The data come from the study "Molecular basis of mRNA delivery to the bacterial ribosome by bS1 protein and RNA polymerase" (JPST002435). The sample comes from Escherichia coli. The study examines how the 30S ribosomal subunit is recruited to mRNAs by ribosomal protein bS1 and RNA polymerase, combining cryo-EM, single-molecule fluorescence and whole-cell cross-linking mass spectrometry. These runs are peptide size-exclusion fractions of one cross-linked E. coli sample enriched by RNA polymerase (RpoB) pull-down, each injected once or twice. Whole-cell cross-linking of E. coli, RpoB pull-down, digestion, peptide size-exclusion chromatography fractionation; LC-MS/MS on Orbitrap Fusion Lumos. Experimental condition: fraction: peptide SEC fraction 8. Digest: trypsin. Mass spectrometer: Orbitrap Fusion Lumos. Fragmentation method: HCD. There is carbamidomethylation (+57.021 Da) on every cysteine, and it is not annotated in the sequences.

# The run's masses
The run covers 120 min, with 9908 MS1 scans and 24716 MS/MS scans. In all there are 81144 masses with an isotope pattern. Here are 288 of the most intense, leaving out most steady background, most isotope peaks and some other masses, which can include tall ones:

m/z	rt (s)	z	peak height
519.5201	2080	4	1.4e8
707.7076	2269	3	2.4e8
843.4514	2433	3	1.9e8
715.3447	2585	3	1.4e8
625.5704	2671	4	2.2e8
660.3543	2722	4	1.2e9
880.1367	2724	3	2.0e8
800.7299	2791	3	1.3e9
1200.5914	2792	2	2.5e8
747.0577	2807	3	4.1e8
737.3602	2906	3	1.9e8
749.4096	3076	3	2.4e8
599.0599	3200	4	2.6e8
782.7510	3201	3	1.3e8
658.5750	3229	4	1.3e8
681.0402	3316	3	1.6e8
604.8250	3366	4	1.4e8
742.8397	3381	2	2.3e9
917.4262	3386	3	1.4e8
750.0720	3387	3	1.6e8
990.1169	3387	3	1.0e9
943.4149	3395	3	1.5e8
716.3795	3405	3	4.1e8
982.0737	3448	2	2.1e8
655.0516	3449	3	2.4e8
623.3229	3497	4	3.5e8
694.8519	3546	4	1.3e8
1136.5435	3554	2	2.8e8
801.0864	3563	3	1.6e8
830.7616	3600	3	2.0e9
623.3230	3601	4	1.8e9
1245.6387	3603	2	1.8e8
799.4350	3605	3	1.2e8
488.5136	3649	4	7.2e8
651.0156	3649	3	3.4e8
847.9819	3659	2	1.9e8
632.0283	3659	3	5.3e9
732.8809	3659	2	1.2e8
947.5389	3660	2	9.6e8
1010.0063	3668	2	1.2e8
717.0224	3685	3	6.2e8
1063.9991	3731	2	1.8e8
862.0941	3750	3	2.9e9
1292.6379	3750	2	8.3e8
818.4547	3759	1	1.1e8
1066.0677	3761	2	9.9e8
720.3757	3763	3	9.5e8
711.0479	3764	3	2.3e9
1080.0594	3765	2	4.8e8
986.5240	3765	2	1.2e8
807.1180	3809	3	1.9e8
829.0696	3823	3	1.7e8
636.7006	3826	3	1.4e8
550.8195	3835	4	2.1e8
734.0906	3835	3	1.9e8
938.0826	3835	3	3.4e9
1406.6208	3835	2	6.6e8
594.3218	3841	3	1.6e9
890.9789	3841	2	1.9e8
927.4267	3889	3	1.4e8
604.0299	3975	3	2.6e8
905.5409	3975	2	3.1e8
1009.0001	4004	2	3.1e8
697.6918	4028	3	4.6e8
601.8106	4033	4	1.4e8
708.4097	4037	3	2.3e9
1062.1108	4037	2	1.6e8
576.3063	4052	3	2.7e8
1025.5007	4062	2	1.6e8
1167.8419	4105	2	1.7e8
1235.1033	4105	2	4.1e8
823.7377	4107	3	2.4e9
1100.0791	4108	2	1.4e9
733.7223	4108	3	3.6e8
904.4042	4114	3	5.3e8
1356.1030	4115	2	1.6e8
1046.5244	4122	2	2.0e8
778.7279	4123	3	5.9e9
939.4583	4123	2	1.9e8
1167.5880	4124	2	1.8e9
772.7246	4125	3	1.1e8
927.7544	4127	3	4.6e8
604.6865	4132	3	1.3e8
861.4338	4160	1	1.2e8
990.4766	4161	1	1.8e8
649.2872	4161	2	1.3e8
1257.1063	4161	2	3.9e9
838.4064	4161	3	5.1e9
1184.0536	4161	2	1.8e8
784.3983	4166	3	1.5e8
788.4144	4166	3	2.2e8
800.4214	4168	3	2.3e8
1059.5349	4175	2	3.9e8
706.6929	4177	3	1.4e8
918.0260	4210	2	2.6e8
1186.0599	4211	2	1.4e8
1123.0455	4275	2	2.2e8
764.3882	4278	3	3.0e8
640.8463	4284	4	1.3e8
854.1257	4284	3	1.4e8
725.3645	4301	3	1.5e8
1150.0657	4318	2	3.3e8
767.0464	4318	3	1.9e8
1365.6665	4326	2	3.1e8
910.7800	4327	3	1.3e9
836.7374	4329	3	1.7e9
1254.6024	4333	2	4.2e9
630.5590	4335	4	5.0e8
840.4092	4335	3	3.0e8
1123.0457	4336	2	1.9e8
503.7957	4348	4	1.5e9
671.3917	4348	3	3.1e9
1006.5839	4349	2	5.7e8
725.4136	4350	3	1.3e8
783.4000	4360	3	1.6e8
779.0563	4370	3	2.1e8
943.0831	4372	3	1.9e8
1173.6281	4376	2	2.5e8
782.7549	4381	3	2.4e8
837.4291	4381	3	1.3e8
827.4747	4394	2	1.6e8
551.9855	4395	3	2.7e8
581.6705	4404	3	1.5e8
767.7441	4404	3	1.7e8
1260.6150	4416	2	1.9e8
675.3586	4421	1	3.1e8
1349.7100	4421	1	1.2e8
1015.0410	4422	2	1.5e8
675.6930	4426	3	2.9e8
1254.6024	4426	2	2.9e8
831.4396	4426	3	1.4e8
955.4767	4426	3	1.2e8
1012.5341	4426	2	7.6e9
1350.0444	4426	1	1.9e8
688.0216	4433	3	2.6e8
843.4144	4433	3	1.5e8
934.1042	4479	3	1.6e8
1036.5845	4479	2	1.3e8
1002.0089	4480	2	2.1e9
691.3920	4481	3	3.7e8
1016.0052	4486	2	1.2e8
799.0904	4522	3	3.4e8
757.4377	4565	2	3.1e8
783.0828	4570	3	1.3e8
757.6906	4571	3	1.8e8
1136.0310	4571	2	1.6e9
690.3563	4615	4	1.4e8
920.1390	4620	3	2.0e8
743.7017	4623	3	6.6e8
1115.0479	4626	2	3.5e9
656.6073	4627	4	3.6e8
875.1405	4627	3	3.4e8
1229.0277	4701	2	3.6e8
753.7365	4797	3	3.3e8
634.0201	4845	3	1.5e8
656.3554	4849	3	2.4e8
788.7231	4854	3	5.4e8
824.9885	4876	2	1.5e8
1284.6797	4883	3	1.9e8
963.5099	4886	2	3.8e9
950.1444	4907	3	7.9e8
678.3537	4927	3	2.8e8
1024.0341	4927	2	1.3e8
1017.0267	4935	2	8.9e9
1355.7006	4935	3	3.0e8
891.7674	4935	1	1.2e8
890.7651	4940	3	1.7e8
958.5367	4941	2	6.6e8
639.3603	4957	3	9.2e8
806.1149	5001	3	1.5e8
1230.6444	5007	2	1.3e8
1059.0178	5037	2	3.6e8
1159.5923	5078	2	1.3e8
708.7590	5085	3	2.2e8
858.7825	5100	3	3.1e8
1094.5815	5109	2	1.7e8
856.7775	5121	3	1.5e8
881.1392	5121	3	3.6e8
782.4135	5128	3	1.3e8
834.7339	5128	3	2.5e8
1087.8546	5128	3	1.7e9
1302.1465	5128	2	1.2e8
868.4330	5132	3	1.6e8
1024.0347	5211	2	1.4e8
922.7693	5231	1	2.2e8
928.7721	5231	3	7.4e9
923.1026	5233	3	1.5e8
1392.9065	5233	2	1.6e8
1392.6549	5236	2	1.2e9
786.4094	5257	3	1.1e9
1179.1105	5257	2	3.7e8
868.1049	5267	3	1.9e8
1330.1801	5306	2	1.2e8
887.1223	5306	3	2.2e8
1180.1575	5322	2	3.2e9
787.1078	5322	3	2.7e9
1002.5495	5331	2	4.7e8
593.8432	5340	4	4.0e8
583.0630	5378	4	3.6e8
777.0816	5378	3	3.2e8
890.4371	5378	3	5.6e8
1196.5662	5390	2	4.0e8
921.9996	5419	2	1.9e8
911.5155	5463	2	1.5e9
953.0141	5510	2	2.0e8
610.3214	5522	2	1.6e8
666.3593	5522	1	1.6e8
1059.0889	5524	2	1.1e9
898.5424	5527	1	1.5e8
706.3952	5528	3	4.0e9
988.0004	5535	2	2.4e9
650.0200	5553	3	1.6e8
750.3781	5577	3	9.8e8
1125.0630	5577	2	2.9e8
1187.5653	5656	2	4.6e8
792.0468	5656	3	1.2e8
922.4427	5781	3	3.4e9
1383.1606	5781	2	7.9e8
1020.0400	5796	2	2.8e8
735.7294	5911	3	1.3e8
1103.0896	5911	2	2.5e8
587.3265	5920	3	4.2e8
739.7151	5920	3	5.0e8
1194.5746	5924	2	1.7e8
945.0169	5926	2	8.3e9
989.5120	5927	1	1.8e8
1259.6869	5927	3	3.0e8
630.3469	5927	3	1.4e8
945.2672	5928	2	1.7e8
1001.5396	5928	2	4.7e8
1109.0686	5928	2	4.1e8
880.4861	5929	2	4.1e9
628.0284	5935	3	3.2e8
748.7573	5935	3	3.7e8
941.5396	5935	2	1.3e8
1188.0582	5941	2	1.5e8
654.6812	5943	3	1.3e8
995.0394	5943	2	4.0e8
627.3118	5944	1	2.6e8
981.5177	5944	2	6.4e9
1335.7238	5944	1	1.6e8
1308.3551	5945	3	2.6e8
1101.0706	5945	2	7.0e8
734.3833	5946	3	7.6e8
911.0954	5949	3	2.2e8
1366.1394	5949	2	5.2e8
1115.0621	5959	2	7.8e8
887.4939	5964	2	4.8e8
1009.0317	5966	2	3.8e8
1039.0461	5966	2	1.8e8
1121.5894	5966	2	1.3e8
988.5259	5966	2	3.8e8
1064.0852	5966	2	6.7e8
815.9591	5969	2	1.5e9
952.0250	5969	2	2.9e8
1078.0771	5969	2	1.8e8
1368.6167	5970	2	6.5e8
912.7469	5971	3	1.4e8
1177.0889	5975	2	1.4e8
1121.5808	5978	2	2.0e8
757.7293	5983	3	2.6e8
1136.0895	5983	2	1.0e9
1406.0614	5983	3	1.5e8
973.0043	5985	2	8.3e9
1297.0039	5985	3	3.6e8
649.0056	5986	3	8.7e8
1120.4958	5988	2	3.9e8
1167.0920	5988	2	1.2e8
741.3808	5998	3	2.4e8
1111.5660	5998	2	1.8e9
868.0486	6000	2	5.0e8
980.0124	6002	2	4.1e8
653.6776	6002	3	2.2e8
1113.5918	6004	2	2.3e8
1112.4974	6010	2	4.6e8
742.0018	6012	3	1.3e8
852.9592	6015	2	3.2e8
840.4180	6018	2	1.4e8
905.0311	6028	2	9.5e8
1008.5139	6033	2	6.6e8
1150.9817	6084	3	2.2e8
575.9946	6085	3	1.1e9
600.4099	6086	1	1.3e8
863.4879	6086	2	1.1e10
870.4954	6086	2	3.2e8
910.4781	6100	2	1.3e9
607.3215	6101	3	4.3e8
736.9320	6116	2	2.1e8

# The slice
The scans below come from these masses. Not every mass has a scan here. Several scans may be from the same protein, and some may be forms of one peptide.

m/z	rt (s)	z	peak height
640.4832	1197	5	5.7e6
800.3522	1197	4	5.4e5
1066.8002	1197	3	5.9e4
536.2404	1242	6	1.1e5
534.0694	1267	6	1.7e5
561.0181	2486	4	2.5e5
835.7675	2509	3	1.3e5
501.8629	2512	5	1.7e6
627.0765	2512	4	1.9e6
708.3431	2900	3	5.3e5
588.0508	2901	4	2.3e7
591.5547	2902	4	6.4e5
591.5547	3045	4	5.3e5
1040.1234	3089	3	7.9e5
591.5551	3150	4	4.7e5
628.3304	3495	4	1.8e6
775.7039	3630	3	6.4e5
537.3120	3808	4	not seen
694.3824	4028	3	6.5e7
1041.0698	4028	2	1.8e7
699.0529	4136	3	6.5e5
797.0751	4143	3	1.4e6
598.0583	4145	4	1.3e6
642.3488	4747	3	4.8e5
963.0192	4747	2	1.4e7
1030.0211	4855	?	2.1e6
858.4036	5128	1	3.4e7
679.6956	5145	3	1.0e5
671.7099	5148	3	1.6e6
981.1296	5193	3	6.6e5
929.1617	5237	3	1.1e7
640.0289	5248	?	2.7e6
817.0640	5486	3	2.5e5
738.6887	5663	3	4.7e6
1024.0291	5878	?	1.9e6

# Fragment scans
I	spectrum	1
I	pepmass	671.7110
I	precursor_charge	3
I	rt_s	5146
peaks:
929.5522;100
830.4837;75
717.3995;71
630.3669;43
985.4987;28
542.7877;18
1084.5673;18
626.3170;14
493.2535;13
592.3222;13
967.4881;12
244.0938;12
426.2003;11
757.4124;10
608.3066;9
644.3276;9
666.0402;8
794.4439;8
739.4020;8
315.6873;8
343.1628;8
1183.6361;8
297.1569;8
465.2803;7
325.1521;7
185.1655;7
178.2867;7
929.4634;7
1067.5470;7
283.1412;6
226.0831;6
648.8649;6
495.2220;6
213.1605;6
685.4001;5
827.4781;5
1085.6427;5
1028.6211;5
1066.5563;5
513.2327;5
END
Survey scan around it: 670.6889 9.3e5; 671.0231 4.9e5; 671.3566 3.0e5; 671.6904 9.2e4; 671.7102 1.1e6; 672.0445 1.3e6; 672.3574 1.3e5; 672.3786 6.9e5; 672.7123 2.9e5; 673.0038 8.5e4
Candidate: ENVTSIIGNGVVLSPAALMK (confident)
Protein: Adenylosuccinate synthetase (purA, P0A7D6)
Peaks accounted for:
ion	m/z
y_6	630.3669
y_6++	315.6873
y_7	717.3995
y_8	830.4837
y_9	929.5522
y_9++	465.2803
y_10	1028.6211
y_11	1085.6427
y_14++	685.4001
b_2	244.0938
b_3	343.1628
b_6	644.3276
b_7	757.4124
b_10	985.4987
b_11	1084.5673
b_12	1183.6361
b_2-H2O	226.0831
b_3-H2O	325.1521
b_4-H2O	426.2003
b_5-H2O	513.2327
b_6-H2O	626.3170
b_7-H2O	739.4020
b_10-H2O	967.4881
b_11-H2O	1066.5563
b_11-NH3	1067.5470
prec-NH3+++	666.0402
int. VL-CO	185.1655
int. VL	213.1605

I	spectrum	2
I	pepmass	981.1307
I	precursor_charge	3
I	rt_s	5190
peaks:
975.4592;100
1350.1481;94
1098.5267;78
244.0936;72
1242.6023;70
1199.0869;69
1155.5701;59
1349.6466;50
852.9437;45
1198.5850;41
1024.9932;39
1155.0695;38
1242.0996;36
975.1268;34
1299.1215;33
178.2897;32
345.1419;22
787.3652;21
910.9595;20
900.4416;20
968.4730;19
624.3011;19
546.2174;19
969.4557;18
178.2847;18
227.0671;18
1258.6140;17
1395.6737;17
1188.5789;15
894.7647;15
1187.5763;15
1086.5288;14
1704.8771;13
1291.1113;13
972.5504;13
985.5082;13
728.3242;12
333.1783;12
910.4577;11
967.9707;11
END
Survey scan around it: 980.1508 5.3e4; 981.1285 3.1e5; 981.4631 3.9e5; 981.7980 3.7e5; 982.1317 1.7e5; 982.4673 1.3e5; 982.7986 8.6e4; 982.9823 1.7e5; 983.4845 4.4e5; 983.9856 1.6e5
Candidate: DQTNSSLFNDDPVLHATWLYYQEGK (confident)
Protein: Uncharacterized transcriptional regulator YjhU (yjhU, P39356)
Peaks accounted for:
ion	m/z
y_3	333.1783
y_5	624.3011
y_6	787.3652
y_7	900.4416
y_8	1086.5288
y_9	1187.5763
y_10	1258.6140
y_11	1395.6737
y_14	1704.8771
y_14++	852.9437
y_15++	910.4577
y_16++	967.9707
y_17++	1024.9932
y_18++	1098.5267
y_19++	1155.0695
y_20++	1198.5850
y_21++	1242.0996
y_22++	1299.1215
y_23++	1349.6466
b_2	244.0936
b_3	345.1419
b_5	546.2174
b_2-NH3	227.0671
b_7-H2O	728.3242
prec-H2O+++	975.1268
prec-NH3+++	975.4592
y_15++ isotope	910.9595
y_16++ isotope	968.4730
y_19++ isotope	1155.5701
y_9 isotope	1188.5789
y_20++ isotope	1199.0869
y_21++ isotope	1242.6023
y_23++ isotope	1350.1481

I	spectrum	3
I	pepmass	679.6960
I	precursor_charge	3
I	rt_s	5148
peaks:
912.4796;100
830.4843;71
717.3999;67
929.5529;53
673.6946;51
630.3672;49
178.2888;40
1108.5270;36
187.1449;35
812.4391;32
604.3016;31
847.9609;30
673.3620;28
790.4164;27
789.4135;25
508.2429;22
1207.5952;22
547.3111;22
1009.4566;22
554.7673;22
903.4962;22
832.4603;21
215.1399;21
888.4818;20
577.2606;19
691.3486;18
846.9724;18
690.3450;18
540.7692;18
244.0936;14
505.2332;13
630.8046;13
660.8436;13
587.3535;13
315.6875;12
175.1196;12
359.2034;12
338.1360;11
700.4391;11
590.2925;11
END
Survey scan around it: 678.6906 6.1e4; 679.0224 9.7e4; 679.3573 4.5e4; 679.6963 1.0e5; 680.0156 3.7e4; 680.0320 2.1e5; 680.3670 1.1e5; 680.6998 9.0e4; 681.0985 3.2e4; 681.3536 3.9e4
Candidate: no confident match

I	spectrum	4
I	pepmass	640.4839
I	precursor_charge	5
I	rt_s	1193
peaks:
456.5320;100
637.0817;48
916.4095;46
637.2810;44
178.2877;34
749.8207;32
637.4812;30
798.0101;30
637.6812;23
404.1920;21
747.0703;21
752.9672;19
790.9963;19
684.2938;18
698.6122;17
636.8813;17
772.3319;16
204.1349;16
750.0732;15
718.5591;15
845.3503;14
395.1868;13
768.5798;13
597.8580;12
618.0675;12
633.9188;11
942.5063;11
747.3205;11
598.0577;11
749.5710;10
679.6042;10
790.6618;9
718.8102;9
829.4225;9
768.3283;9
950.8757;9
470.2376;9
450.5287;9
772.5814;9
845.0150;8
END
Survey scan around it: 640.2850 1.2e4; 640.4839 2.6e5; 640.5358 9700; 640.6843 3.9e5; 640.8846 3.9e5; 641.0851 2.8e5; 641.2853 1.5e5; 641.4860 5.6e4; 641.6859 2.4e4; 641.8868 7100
Candidate: LTNHSLYLYGHCAEGDCREDEHAHEGK (probable)
Protein: Ferric uptake regulation protein (fur, P0A9B1)
Peaks accounted for:
ion	m/z
y_2	204.1349
y_4	470.2376
y_7++	404.1920
y_11++	684.2938
y_11+++	456.5320
y_16+++	633.9188
y_17+++	679.6042
y_18+++	698.6122
y_19+++	752.9672
y_20+++	790.6618
y_21+++	845.0150
b_7	829.4225
b_8	942.5063
b_16++	916.4095
b_20+++	798.0101
y_7-H2O++	395.1868
prec-H2O^5	636.8813
prec-NH3^5	637.0817
prec-NH3^5 isotope	637.2810
prec-NH3^5 2nd isotope	637.4812
prec-NH3^5 3rd isotope	637.6812
y_20+++ isotope	790.9963
y_21+++ isotope	845.3503

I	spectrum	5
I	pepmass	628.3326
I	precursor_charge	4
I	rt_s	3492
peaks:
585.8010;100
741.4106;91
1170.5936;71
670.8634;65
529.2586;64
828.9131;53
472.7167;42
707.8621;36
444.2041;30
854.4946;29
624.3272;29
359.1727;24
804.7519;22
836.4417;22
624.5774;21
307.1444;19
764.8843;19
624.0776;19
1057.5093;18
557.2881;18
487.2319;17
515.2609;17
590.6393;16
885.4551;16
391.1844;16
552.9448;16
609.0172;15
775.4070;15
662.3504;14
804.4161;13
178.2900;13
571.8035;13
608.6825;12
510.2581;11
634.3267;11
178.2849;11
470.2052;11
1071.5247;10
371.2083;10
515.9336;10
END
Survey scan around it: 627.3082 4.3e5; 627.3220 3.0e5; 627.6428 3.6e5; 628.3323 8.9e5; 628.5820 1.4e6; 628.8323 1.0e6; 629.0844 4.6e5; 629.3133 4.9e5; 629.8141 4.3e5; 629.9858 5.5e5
Candidate: VSGDRHEYLIPFNQLLAIHCK (confident)
Protein: DNA helicase IV (helD, P15038)
Peaks accounted for:
ion	m/z
y_2	307.1444
y_3	444.2041
y_4	557.2881
y_6	741.4106
y_6++	371.2083
y_7	854.4946
y_11++	670.8634
y_19+++	775.4070
y_20+++	804.4161
b_5	515.2609
b_7++	391.1844
b_8++	472.7167
b_9	1057.5093
b_9++	529.2586
b_10	1170.5936
b_10++	585.8010
b_11++	634.3267
b_12++	707.8621
b_13++	764.8843
b_13+++	510.2581
b_14++	828.9131
b_14+++	552.9448
b_15++	885.4551
b_15+++	590.6393
y_11-NH3++	662.3504
prec-NH3++++	624.0776
int. PFN	359.1727
int. PFNQ	487.2319
prec-NH3++++ isotope	624.3272
prec-NH3++++ 2nd isotope	624.5774
y_20+++ isotope	804.7519

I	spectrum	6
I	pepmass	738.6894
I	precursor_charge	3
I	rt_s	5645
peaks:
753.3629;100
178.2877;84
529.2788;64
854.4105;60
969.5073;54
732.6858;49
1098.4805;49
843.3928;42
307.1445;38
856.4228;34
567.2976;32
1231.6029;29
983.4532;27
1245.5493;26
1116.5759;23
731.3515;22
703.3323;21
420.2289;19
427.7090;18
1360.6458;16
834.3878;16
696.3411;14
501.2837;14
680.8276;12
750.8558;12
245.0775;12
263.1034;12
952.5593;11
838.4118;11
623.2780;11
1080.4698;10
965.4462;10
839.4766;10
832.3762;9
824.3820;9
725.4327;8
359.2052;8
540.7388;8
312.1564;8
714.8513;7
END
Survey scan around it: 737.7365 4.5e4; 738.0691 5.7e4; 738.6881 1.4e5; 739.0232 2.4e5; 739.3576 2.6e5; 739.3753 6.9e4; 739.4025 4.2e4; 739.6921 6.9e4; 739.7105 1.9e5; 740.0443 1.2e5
Candidate: VGAGPFPTELFDETGEFLCK (confident)
Protein: Adenylosuccinate synthetase (purA, P0A7D6)
Peaks accounted for:
ion	m/z
y_2	307.1445
y_3	420.2289
y_4	567.2976
y_5	696.3411
y_6	753.3629
y_7	854.4105
y_7++	427.7090
y_8	983.4532
y_9	1098.4805
y_10	1245.5493
y_10++	623.2780
y_14++	843.3928
y_16++	965.4462
b_6	529.2788
b_9	856.4228
b_10	969.5073
b_11	1116.5759
b_12	1231.6029
b_13	1360.6458
y_9-H2O	1080.4698
y_9-H2O++	540.7388
y_14-H2O++	834.3878
b_9-H2O	838.4118
a_6	501.2837
prec-H2O+++	732.6858
int. DE	245.0775
int. FD	263.1034
int. PTELFD	703.3323

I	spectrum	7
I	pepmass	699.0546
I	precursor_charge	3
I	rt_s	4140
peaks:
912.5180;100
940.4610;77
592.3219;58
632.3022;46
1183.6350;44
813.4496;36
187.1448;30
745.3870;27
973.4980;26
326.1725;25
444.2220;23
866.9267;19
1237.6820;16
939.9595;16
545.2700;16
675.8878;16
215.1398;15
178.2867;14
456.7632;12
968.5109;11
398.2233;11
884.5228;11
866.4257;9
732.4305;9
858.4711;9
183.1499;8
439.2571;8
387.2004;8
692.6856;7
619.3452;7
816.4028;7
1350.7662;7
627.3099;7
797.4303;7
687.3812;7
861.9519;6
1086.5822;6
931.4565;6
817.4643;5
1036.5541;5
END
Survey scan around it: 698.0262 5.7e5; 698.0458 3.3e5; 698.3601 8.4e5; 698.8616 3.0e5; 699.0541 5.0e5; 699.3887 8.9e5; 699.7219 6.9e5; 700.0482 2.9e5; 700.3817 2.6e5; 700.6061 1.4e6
Candidate: RIE[+14.0157]ELTGVPIDIISTGPDR (unlikely); alternatively RIEE[+14.0157]LTGVPIDIISTGPDR (unlikely); alternatively R[+14.0157]IEELTGVPIDIISTGPDR (unlikely)
These differ only in where the modification sits.
Protein: Adenylosuccinate synthetase (purA, P0A7D6)
Fragments explained for the first candidate:
ion	m/z
y_3	387.2004
y_4	444.2220
y_5	545.2700
y_6	632.3022
y_7	745.3870
y_8	858.4711
y_9	973.4980
y_10	1086.5822
y_11	1183.6350
y_11++	592.3219
b_7	813.4496
b_8	912.5180
b_8++	456.7632
b_11	1237.6820
b_11++	619.3452
b_12	1350.7662
b_12++	675.8878
b_13++	732.4305
b_7-H2O++	398.2233
b_15-H2O++	817.4643
a_8	884.5228
int. LT-CO	187.1448
int. LT	215.1398
int. PID	326.1725
int. PIDI	439.2571

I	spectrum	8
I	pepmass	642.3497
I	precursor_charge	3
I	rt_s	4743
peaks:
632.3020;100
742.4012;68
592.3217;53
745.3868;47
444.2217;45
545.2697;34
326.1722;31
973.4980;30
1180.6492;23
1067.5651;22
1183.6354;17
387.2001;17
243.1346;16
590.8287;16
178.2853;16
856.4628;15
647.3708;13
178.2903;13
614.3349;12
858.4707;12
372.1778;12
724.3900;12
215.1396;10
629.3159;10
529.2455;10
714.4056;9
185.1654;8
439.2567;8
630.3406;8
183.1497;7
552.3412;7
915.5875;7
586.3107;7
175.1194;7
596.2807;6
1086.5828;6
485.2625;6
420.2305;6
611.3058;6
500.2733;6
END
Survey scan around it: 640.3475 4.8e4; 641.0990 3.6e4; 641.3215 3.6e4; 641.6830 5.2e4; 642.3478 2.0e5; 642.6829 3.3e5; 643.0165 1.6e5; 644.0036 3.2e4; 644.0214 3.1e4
Candidate: IEELTGVPIDIISTGPDR (confident)
Protein: Adenylosuccinate synthetase (purA, P0A7D6)
Peaks accounted for:
ion	m/z
y_1	175.1194
y_3	387.2001
y_4	444.2217
y_5	545.2697
y_6	632.3020
y_7	745.3868
y_8	858.4707
y_9	973.4980
y_10	1086.5828
y_11	1183.6354
y_11++	592.3217
b_2	243.1346
b_3	372.1778
b_4	485.2625
b_5	586.3107
b_7	742.4012
b_10	1067.5651
b_11	1180.6492
b_7-H2O	724.3900
a_2	215.1396
a_7	714.4056
int. PID	326.1722
int. PIDI	439.2567
int. PIDII	552.3412

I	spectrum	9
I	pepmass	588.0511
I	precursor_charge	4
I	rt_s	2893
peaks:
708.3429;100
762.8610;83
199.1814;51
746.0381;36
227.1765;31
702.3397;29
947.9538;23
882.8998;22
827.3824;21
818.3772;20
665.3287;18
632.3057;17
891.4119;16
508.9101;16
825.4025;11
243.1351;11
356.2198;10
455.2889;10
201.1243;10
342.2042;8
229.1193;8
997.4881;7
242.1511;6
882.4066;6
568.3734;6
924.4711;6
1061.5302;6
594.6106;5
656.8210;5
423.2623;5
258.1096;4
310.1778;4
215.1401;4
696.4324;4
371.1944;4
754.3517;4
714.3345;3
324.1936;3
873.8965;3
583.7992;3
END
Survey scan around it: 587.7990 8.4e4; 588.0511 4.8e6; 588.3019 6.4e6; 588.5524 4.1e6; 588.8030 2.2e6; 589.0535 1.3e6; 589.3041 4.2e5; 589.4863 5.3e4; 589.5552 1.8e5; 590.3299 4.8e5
Candidate: ILEVLQEPDNHHVSAEDLYK (confident)
Protein: Ferric uptake regulation protein (fur, P0A9B1)
Peaks accounted for:
ion	m/z
y_2	310.1778
y_3	423.2623
y_7	825.4025
y_8	924.4711
y_9	1061.5302
y_11++	656.8210
y_12++	714.3345
y_13++	762.8610
y_13+++	508.9101
y_14++	827.3824
y_15++	891.4119
y_15+++	594.6106
y_16++	947.9538
y_16+++	632.3057
y_17++	997.4881
y_17+++	665.3287
y_18+++	708.3429
y_19+++	746.0381
b_2	227.1765
b_3	356.2198
b_4	455.2889
b_5	568.3734
b_6	696.4324
y_13-NH3++	754.3517
y_14-H2O++	818.3772
y_15-H2O++	882.4066
y_15-NH3++	882.8998
a_2	199.1814
prec-NH3++++	583.7992
int. EV-CO	201.1243
int. LE-CO	215.1401
int. EV	229.1193
int. LQ	242.1511
int. LE	243.1351
int. QE	258.1096
int. LEV-H2O	324.1936
int. LEV	342.2042
int. LQE	371.1944

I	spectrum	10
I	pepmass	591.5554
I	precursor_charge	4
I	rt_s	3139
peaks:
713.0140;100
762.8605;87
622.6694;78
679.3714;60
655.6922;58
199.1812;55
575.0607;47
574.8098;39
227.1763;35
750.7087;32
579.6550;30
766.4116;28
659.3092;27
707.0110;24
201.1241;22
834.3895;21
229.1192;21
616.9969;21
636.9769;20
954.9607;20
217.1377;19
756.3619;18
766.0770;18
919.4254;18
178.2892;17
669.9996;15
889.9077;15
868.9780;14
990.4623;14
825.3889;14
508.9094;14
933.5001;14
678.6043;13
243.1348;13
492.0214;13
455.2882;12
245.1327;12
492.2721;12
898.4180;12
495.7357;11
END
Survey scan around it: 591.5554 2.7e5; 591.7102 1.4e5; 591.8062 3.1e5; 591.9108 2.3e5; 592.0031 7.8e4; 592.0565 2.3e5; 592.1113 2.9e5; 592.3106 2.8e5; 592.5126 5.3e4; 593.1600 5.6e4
Candidate: ILEVLQE[+14.0157]PDNHHVSAEDLYK (possible)
Protein: Ferric uptake regulation protein (fur, P0A9B1), if the peptide is right
Peaks accounted for:
ion	m/z
y_13++	762.8605
y_13+++	508.9094
y_14++	834.3895
y_15++	898.4180
y_16++	954.9607
y_16+++	636.9769
y_17+++	669.9996
y_18+++	713.0140
y_19+++	750.7087
b_2	227.1763
b_4	455.2882
y_15-NH3++	889.9077
a_2	199.1812
int. EV-CO	201.1241
int. EV	229.1192
int. LE	243.1348

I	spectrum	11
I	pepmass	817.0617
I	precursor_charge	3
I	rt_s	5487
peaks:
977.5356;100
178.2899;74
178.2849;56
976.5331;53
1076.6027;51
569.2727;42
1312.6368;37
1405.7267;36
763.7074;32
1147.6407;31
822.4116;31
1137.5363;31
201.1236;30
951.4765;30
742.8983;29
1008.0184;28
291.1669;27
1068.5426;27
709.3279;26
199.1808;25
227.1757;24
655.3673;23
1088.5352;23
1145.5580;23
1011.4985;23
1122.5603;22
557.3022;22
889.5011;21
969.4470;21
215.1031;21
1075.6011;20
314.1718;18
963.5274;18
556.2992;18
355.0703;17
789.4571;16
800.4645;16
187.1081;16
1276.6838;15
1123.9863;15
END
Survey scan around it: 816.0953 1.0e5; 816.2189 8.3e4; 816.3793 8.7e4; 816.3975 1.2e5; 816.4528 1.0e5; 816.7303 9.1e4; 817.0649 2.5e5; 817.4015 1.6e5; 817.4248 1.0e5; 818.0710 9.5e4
Candidate: DIVYFHSLFW[+3.9949]PAM[+15.9949]LEGSNFR (possible)
Protein: Methionine--tRNA ligase (metG, Q8X7E7), if the peptide is right
Peaks accounted for:
ion	m/z
y_6	709.3279
y_7	822.4116
y_8	969.4470
y_10	1137.5363
y_10++	569.2727
b_9	1122.5603
b_10	1312.6368
a_2	201.1236

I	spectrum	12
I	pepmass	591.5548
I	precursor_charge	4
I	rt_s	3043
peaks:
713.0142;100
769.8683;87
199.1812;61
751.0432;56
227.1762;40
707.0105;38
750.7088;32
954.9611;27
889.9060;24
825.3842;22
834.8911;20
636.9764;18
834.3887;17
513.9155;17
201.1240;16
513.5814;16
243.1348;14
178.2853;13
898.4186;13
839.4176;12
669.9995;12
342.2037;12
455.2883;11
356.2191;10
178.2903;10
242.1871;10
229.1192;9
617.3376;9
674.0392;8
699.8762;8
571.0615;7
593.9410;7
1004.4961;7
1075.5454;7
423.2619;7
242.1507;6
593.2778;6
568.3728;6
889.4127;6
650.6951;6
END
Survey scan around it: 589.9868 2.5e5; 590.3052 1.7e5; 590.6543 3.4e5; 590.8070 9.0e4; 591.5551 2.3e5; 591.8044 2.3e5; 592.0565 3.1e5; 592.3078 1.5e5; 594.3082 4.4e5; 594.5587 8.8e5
Relative to scan 9, this peptide measures about 14.01 Da heavier. Recurring here: scan 9's b_2, b_3, b_4, b_5 and y_3. Moved by the same mass, divided by the ion's charge: scan 9's y_7 to 839.4176, y_9 to 1075.5454, y_13++ to 769.8683, y_13+++ to 513.5814, y_14++ to 834.3887.
Candidate: ILEVLQEPDNHHVSAE[+14.0157]DLYK (possible); alternatively ILEVLQEPDNHHVSAED[+14.0157]LYK (unlikely)
These differ only in where the modification sits.
Protein: Ferric uptake regulation protein (fur, P0A9B1)
Fragments explained for the first candidate:
ion	m/z
y_3	423.2619
y_7	839.4176
y_9	1075.5454
y_13++	769.8683
y_13+++	513.5814
y_14++	834.3887
y_15++	898.4186
y_16++	954.9611
y_16+++	636.9764
y_17++	1004.4961
y_17+++	669.9995
y_18+++	713.0142
y_19+++	750.7088
b_2	227.1762
b_3	356.2191
b_4	455.2883
b_5	568.3728
y_14-H2O++	825.3842
y_15-H2O++	889.4127
y_15-NH3++	889.9060
a_2	199.1812
int. EV-CO	201.1240
int. EV	229.1192
int. LQ	242.1507
int. LE	243.1348
int. LEV	342.2037
y_13+++ isotope	513.9155
y_19+++ isotope	751.0432
y_14++ isotope	834.8911

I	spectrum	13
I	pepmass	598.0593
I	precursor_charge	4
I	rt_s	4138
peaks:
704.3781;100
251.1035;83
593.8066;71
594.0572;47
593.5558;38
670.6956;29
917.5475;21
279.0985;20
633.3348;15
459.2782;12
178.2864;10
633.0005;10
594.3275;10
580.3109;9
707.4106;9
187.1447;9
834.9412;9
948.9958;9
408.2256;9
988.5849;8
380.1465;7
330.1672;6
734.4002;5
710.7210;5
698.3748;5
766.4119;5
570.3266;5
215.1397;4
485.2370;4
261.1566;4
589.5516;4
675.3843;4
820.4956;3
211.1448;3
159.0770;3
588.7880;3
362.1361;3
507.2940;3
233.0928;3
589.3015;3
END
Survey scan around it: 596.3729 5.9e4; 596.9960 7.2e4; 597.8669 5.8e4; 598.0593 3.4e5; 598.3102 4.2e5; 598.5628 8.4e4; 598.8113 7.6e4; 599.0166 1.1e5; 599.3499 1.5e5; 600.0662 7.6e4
Candidate: DYTLDIHDENGKAPLLSVFGGK (confident)
Protein: Aerobic glycerol-3-phosphate dehydrogenase (glpD, P13035)
Peaks accounted for:
ion	m/z
y_3	261.1566
y_4	408.2256
y_5	507.2940
y_6	594.3275
y_7	707.4106
y_8	820.4956
y_9	917.5475
y_9++	459.2782
y_10	988.5849
y_15++	766.4119
y_16++	834.9412
y_18++	948.9958
y_18+++	633.0005
y_19+++	670.6956
y_20+++	704.3781
b_2	279.0985
b_3	380.1465
b_3-H2O	362.1361
a_2	251.1035
prec-H2O++++	593.5558
prec-NH3++++	593.8066
int. TL-CO	187.1447
int. PL	211.1448
int. TL	215.1397
int. TLD	330.1672
prec-NH3++++ isotope	594.0572
y_18+++ isotope	633.3348

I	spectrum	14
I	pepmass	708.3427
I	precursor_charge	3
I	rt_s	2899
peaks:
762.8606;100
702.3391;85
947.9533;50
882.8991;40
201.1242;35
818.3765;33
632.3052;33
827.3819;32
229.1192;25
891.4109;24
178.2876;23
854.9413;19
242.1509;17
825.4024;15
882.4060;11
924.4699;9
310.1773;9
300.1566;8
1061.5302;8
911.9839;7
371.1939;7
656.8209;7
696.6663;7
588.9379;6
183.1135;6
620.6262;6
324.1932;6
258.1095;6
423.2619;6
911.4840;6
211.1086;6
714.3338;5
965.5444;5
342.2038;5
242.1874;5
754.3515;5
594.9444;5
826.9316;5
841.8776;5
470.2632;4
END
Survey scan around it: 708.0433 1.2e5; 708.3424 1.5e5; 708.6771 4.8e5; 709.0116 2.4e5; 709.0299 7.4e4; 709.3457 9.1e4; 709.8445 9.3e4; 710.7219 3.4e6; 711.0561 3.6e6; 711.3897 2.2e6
Compared with scan 9, the neutral mass is about 226.17 Da lighter. The two peak together, so the shorter may have broken off the longer in the ion source. The peaks in common include that scan's y_9, y_11++, y_12++, y_13++, y_14++, y_15++, y_16++ and y_16+++. Shifted by that mass: scan 9's b_4 to 229.1192 (b_2 here), b_5 to 342.2038 (b_3 here), b_6 to 470.2632 (b_4 here).
Candidate: EVLQEPDNHHVSAEDLYK (confident)
Protein: Ferric uptake regulation protein (fur, P0A9B1)
Peaks accounted for:
ion	m/z
y_2	310.1773
y_3	423.2619
y_7	825.4024
y_8	924.4699
y_9	1061.5302
y_11++	656.8209
y_12++	714.3338
y_13++	762.8606
y_14++	827.3819
y_15++	891.4109
y_16++	947.9533
y_16+++	632.3052
b_2	229.1192
b_3	342.2038
b_4	470.2632
y_13-NH3++	754.3515
y_14-H2O++	818.3765
y_15-H2O++	882.4060
y_15-NH3++	882.8991
b_2-H2O	211.1086
b_3-H2O	324.1932
b_15-H2O++	841.8776
a_2	201.1242
prec-H2O+++	702.3391
int. LQ	242.1509
int. QE	258.1095
int. LQE	371.1939

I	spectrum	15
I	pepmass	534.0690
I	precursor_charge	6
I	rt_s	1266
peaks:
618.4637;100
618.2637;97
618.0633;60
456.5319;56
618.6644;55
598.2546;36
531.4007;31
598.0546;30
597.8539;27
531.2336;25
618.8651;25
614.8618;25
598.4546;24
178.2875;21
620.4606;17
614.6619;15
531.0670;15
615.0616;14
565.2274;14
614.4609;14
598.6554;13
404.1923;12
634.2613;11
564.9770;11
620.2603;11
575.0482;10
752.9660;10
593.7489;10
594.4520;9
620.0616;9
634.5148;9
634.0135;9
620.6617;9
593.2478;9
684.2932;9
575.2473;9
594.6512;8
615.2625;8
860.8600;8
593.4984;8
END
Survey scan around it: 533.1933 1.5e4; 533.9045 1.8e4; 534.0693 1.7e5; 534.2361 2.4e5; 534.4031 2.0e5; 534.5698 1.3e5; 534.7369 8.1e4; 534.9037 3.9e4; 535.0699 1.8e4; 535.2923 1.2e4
Candidate: no peptide assigned

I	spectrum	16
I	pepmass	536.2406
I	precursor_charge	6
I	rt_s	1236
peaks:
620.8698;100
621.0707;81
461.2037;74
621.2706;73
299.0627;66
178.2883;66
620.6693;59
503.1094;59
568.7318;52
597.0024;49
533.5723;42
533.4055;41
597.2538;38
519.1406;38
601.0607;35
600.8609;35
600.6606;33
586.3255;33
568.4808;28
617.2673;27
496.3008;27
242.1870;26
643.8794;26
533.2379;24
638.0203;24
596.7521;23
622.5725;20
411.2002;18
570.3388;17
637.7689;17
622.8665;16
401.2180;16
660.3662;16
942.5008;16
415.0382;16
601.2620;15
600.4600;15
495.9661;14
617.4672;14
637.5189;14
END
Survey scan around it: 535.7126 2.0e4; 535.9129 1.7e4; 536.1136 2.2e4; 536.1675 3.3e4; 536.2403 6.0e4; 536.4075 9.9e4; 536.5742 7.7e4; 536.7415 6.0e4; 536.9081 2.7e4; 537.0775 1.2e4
Candidate: no confident match

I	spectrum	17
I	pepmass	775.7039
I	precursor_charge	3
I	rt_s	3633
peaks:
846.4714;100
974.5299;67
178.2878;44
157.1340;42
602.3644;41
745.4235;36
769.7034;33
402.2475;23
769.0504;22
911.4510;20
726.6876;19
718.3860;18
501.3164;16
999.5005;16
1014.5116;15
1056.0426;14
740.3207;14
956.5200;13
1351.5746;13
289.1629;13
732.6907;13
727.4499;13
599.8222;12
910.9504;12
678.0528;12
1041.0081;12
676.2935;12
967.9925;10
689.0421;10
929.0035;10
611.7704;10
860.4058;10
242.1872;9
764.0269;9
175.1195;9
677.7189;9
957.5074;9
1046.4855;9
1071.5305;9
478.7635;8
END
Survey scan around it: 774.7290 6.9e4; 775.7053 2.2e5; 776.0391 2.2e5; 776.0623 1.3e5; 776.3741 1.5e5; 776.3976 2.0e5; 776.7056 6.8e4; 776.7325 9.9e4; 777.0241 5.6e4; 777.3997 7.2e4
Candidate: not identified

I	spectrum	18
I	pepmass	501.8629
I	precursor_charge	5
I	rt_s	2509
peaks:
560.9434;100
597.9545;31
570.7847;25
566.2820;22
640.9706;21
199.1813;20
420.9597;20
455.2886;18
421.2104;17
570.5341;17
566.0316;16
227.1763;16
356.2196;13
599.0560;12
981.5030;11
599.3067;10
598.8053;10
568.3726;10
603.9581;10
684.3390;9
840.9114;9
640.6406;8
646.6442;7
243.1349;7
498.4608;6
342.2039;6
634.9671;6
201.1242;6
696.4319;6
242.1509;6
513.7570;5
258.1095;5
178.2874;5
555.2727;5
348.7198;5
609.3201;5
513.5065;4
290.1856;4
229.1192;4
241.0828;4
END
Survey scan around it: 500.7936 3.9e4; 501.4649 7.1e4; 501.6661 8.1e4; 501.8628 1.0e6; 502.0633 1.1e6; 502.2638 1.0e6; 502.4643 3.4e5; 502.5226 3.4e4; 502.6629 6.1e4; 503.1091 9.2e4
Relative to scan 9, this peptide measures about 156.10 Da heavier. Shared peaks include scan 9's b_2, b_3, b_4, b_5 and b_6. Shifted by that mass, divided by the ion's charge: that scan's y_7 to 981.5030 (y_8 here), y_13++ to 840.9114 (y_14++ here), y_13+++ to 560.9434 (y_14+++ here), y_15+++ to 646.6442 (y_16+++ here), y_16+++ to 684.3390 (y_17+++ here).
Candidate: ILEVLQEPDNHHVSAEDLYKR (probable)
Protein: Ferric uptake regulation protein (fur, P0A9B1)
Peaks accounted for:
ion	m/z
y_4++	290.1856
y_8	981.5030
y_10++	609.3201
y_14++	840.9114
y_14+++	560.9434
y_15+++	603.9581
y_16+++	646.6442
y_17+++	684.3390
b_2	227.1763
b_3	356.2196
b_4	455.2886
b_5	568.3726
b_6	696.4319
a_2	199.1813
prec-NH3^5	498.4608
int. EV-CO	201.1242
int. EV	229.1192
int. LQ	242.1509
int. LE	243.1349
int. QE	258.1095
int. LEV	342.2039

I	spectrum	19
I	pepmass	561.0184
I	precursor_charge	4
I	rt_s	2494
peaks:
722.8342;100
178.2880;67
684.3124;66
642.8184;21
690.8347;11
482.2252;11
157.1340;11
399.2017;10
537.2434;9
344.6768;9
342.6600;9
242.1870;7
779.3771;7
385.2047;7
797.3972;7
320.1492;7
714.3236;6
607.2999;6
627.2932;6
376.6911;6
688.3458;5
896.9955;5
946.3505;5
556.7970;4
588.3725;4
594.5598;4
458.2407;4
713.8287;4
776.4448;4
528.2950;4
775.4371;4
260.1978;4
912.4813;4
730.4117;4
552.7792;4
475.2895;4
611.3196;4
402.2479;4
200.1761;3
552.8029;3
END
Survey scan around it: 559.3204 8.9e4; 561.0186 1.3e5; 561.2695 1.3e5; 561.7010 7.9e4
Candidate: GHEVNFICADDAHGTPIM[+15.9949]LK (probable)
Protein: Methionine--tRNA ligase (metG, Q8X7E7)
Peaks accounted for:
ion	m/z
y_2	260.1978
y_7	775.4371
y_11++	607.2999
y_12++	642.8184
y_13++	722.8342
y_13+++	482.2252
y_14++	779.3771
b_5	537.2434
b_6	684.3124
b_6++	342.6600
b_7	797.3972
b_7++	399.2017
y_2-H2O	242.1870
y_13-CH4SO++	690.8347
y_13-H2O++	713.8287
y_13-NH3++	714.3236

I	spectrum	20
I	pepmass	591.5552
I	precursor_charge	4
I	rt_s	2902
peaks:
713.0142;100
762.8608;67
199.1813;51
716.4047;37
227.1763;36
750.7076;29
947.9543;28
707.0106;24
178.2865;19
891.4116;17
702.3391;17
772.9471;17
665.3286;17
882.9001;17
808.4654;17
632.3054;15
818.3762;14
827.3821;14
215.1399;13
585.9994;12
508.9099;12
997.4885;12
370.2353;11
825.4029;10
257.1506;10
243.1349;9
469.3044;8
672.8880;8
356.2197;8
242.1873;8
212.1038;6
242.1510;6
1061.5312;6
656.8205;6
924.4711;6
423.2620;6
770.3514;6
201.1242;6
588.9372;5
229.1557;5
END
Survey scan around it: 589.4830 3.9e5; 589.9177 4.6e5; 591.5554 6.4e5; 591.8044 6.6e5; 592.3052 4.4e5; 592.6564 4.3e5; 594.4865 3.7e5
Against scan 9, the neutral mass is about 14.02 Da heavier. Recurring here: that scan's y_13++, y_13+++, y_14++, y_15++, y_16++, y_16+++, y_17++ and y_17+++. Shifted by that mass, divided by the ion's charge: scan 9's b_3 to 370.2353, b_4 to 469.3044, y_18+++ to 713.0142, y_19+++ to 750.7076.
Candidate: ILE[+14.0157]VLQEPDNHHVSAEDLYK (probable)
Protein: Ferric uptake regulation protein (fur, P0A9B1)
Peaks accounted for:
ion	m/z
y_3	423.2620
y_7	825.4029
y_8	924.4711
y_9	1061.5312
y_11++	656.8205
y_13++	762.8608
y_13+++	508.9099
y_14++	827.3821
y_15++	891.4116
y_16++	947.9543
y_16+++	632.3054
y_17++	997.4885
y_17+++	665.3286
y_18+++	713.0142
y_19+++	750.7076
b_2	227.1763
b_3	370.2353
b_4	469.3044
y_14-H2O++	818.3762
y_15-NH3++	882.9001
a_2	199.1813
int. E[+14.0157]V-CO	215.1399
int. LE[+14.0157]-CO	229.1557
int. LQ	242.1510
int. E[+14.0157]V	243.1349
int. LE[+14.0157]	257.1506
int. LE[+14.0157]V	356.2197

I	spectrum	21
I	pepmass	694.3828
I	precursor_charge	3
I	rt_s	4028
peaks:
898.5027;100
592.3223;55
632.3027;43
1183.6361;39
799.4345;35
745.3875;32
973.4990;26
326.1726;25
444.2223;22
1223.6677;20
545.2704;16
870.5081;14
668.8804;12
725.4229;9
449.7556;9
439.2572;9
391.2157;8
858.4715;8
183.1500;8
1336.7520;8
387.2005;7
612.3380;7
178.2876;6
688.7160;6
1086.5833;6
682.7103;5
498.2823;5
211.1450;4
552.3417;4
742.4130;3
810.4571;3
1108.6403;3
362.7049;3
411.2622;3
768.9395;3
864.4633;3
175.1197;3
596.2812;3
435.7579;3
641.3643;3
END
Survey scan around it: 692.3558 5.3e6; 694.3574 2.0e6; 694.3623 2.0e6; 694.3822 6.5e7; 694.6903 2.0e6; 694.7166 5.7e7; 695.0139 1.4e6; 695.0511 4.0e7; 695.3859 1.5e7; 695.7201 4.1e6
Compared with scan 8, this peptide measures about 156.10 Da heavier. Recurring here: scan 8's y_5, y_6, y_7, y_8, y_9, y_10, y_11 and y_11++. Shifted by that mass: scan 8's b_4 to 641.3643 (b_5 here), b_5 to 742.4130 (b_6 here), b_7 to 898.5027 (b_8 here), b_10 to 1223.6677 (b_11 here), b_11 to 1336.7520 (b_12 here).
Candidate: RIEELTGVPIDIISTGPDR (confident)
Protein: Adenylosuccinate synthetase (purA, P0A7D6)
Peaks accounted for:
ion	m/z
y_1	175.1197
y_3	387.2005
y_4	444.2223
y_5	545.2704
y_6	632.3027
y_7	745.3875
y_8	858.4715
y_9	973.4990
y_10	1086.5833
y_11	1183.6361
y_11++	592.3223
b_5	641.3643
b_6	742.4130
b_7	799.4345
b_8	898.5027
b_8++	449.7556
b_9++	498.2823
b_10	1108.6403
b_11	1223.6677
b_11++	612.3380
b_12	1336.7520
b_12++	668.8804
b_13++	725.4229
b_14++	768.9395
b_6-H2O++	362.7049
b_7-H2O++	391.2157
b_15-H2O++	810.4571
a_8	870.5081
int. PI-CO	183.1500
int. PI	211.1450
int. PID	326.1726
int. PIDI	439.2572
int. PIDII	552.3417

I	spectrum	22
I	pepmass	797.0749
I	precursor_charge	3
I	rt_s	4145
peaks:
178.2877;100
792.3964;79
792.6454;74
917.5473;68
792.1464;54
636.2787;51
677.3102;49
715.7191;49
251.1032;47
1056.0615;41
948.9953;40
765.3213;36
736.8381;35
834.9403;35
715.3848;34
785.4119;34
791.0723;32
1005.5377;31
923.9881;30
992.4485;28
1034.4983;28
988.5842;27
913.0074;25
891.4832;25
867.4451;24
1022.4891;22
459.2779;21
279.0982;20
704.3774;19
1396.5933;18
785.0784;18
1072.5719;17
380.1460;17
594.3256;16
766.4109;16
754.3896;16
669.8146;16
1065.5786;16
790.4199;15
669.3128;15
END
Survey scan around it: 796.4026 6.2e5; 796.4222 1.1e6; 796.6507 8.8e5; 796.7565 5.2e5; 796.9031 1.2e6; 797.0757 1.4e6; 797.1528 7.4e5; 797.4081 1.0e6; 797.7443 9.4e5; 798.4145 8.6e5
Same neutral mass as scan 13, at another charge and at about the same time. The peaks in common include that scan's y_6, y_9, y_9++, y_10, y_15++, y_16++, y_18++ and y_20+++.
Candidate: DYTLDIHDENGKAPLLSVFGGK (probable)
Protein: Aerobic glycerol-3-phosphate dehydrogenase (glpD, P13035)
Peaks accounted for:
ion	m/z
y_6	594.3256
y_9	917.5473
y_9++	459.2779
y_10	988.5842
y_15++	766.4109
y_16++	834.9403
y_17++	891.4832
y_18++	948.9953
y_19++	1005.5377
y_20++	1056.0615
y_20+++	704.3774
b_2	279.0982
b_3	380.1460
b_13++	736.8381
a_2	251.1032
prec-H2O+++	791.0723

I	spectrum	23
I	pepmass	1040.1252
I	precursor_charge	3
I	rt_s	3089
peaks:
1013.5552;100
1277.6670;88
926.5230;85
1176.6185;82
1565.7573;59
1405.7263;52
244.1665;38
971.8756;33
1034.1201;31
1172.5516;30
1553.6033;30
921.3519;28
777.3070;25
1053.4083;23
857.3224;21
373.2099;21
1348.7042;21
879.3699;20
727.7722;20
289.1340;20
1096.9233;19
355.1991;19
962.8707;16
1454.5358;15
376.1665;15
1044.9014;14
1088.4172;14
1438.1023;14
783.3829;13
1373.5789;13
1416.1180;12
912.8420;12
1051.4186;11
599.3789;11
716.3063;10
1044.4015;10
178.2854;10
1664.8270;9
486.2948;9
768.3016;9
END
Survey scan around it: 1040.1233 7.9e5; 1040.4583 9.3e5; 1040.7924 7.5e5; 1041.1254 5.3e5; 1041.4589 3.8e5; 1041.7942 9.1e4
Candidate: CKSPDQYGDNCEVCGATYSPTELIEPK (confident)
Protein: Methionine--tRNA ligase (metG, Q8X7E7)
Peaks accounted for:
ion	m/z
y_2	244.1665
y_3	373.2099
y_4	486.2948
y_5	599.3789
y_8	926.5230
y_9	1013.5552
y_10	1176.6185
y_11	1277.6670
y_12	1348.7042
y_13	1405.7263
y_14	1565.7573
y_14++	783.3829
y_15	1664.8270
b_2	289.1340
b_3	376.1665
b_6	716.3063
b_7	879.3699
b_9	1051.4186
b_12	1454.5358
b_12++	727.7722
b_13	1553.6033
b_13++	777.3070
b_14++	857.3224
b_16++	921.3519
b_17++	971.8756
b_18++	1053.4083
b_19++	1096.9233
b_24++	1373.5789
b_25++	1438.1023
y_3-H2O	355.1991
b_13-H2O++	768.3016
b_16-NH3++	912.8420
b_17-H2O++	962.8707
b_18-H2O++	1044.4015
b_18-NH3++	1044.9014
b_19-NH3++	1088.4172
prec-H2O+++	1034.1201

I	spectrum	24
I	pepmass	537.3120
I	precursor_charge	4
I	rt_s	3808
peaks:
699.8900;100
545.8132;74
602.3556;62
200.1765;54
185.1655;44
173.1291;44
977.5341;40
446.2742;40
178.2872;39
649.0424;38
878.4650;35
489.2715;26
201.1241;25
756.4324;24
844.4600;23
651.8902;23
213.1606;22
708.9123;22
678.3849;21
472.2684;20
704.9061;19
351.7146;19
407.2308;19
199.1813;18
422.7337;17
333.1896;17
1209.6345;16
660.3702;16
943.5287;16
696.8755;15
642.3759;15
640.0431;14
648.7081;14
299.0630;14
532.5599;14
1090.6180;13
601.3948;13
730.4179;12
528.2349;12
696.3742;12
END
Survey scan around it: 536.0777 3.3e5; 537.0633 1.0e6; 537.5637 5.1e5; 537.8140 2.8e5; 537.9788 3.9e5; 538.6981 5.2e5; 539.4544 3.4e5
Candidate: LDKYPLNVLIVDDIKPYK (confident)
Protein: Altronate oxidoreductase (uxaB, P0A6L8)
Peaks accounted for:
ion	m/z
y_3	407.2308
y_7	878.4650
y_8	977.5341
y_8++	489.2715
y_9	1090.6180
y_9++	545.8132
y_10++	602.3556
y_11++	651.8902
y_12++	708.9123
y_16+++	640.0431
y_17+++	678.3849
b_6	730.4179
b_7	844.4600
b_7++	422.7337
b_8	943.5287
b_8++	472.2684
a_2	201.1241
int. VL-CO	185.1655
int. VL	213.1606

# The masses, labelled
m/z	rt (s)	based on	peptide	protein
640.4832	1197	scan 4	LTNHSLYLYGHCAEGDCREDEHAHEGK	fur
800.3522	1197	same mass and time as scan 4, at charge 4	LTNHSLYLYGHCAEGDCREDEHAHEGK	fur
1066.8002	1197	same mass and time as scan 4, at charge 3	LTNHSLYLYGHCAEGDCREDEHAHEGK	fur
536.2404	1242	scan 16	not assigned	-
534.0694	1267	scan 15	not assigned	-
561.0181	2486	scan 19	GHEVNFICADDAHGTPIM[+15.9949]LK	metG
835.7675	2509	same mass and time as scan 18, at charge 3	ILEVLQEPDNHHVSAEDLYKR	fur
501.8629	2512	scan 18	ILEVLQEPDNHHVSAEDLYKR	fur
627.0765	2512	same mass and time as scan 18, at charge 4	ILEVLQEPDNHHVSAEDLYKR	fur
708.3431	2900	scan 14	EVLQEPDNHHVSAEDLYK	fur
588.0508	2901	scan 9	ILEVLQEPDNHHVSAEDLYK	fur
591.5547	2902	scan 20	ILE[+14.0157]VLQEPDNHHVSAEDLYK	fur
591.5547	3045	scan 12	ILEVLQEPDNHHVSAE[+14.0157]DLYK (site uncertain)	fur
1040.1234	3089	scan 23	CKSPDQYGDNCEVCGATYSPTELIEPK	metG
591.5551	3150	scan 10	ILEVLQE[+14.0157]PDNHHVSAEDLYK (only a guess)	fur, if the peptide is right
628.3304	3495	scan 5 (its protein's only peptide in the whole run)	VSGDRHEYLIPFNQLLAIHCK	helD (rests on one peptide)
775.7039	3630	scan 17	not assigned	-
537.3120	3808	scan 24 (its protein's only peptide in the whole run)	LDKYPLNVLIVDDIKPYK	uxaB (rests on one peptide)
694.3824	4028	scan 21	RIEELTGVPIDIISTGPDR	purA
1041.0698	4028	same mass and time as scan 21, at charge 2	RIEELTGVPIDIISTGPDR	purA
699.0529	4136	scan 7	RIE[+14.0157]ELTGVPIDIISTGPDR (site uncertain)	purA
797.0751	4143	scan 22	DYTLDIHDENGKAPLLSVFGGK	glpD
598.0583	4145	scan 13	DYTLDIHDENGKAPLLSVFGGK	glpD
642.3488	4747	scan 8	IEELTGVPIDIISTGPDR	purA
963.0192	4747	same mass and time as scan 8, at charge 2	IEELTGVPIDIISTGPDR	purA
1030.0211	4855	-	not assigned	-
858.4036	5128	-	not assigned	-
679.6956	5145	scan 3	not assigned	-
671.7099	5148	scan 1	ENVTSIIGNGVVLSPAALMK	purA
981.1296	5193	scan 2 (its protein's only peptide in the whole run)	DQTNSSLFNDDPVLHATWLYYQEGK	yjhU (rests on one peptide)
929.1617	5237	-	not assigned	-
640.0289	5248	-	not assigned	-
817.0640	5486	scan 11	DIVYFHSLFW[+3.9949]PAM[+15.9949]LEGSNFR (only a guess)	metG, if the peptide is right
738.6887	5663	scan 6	VGAGPFPTELFDETGEFLCK	purA
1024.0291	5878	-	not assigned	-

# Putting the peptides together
- Scans 1, 6, 7, 8 and 21: 4 peptides of Adenylosuccinate synthetase (purA, P0A7D6). These scans cover residues 63-82, 274-293 and 402-420 of its 432 residues.
- Scans 4, 9, 12, 14, 18 and 20: 4 peptides of Ferric uptake regulation protein (fur, P0A9B1). These scans cover residues 22-42 and 122-148 of its 148 residues. Scan 10 may belong here too.
- Scans 19 and 23: 2 peptides of Methionine--tRNA ligase (metG, Q8X7E7). These scans cover residues 43-62 and 149-175 of its 677 residues. Scan 11 may belong here too.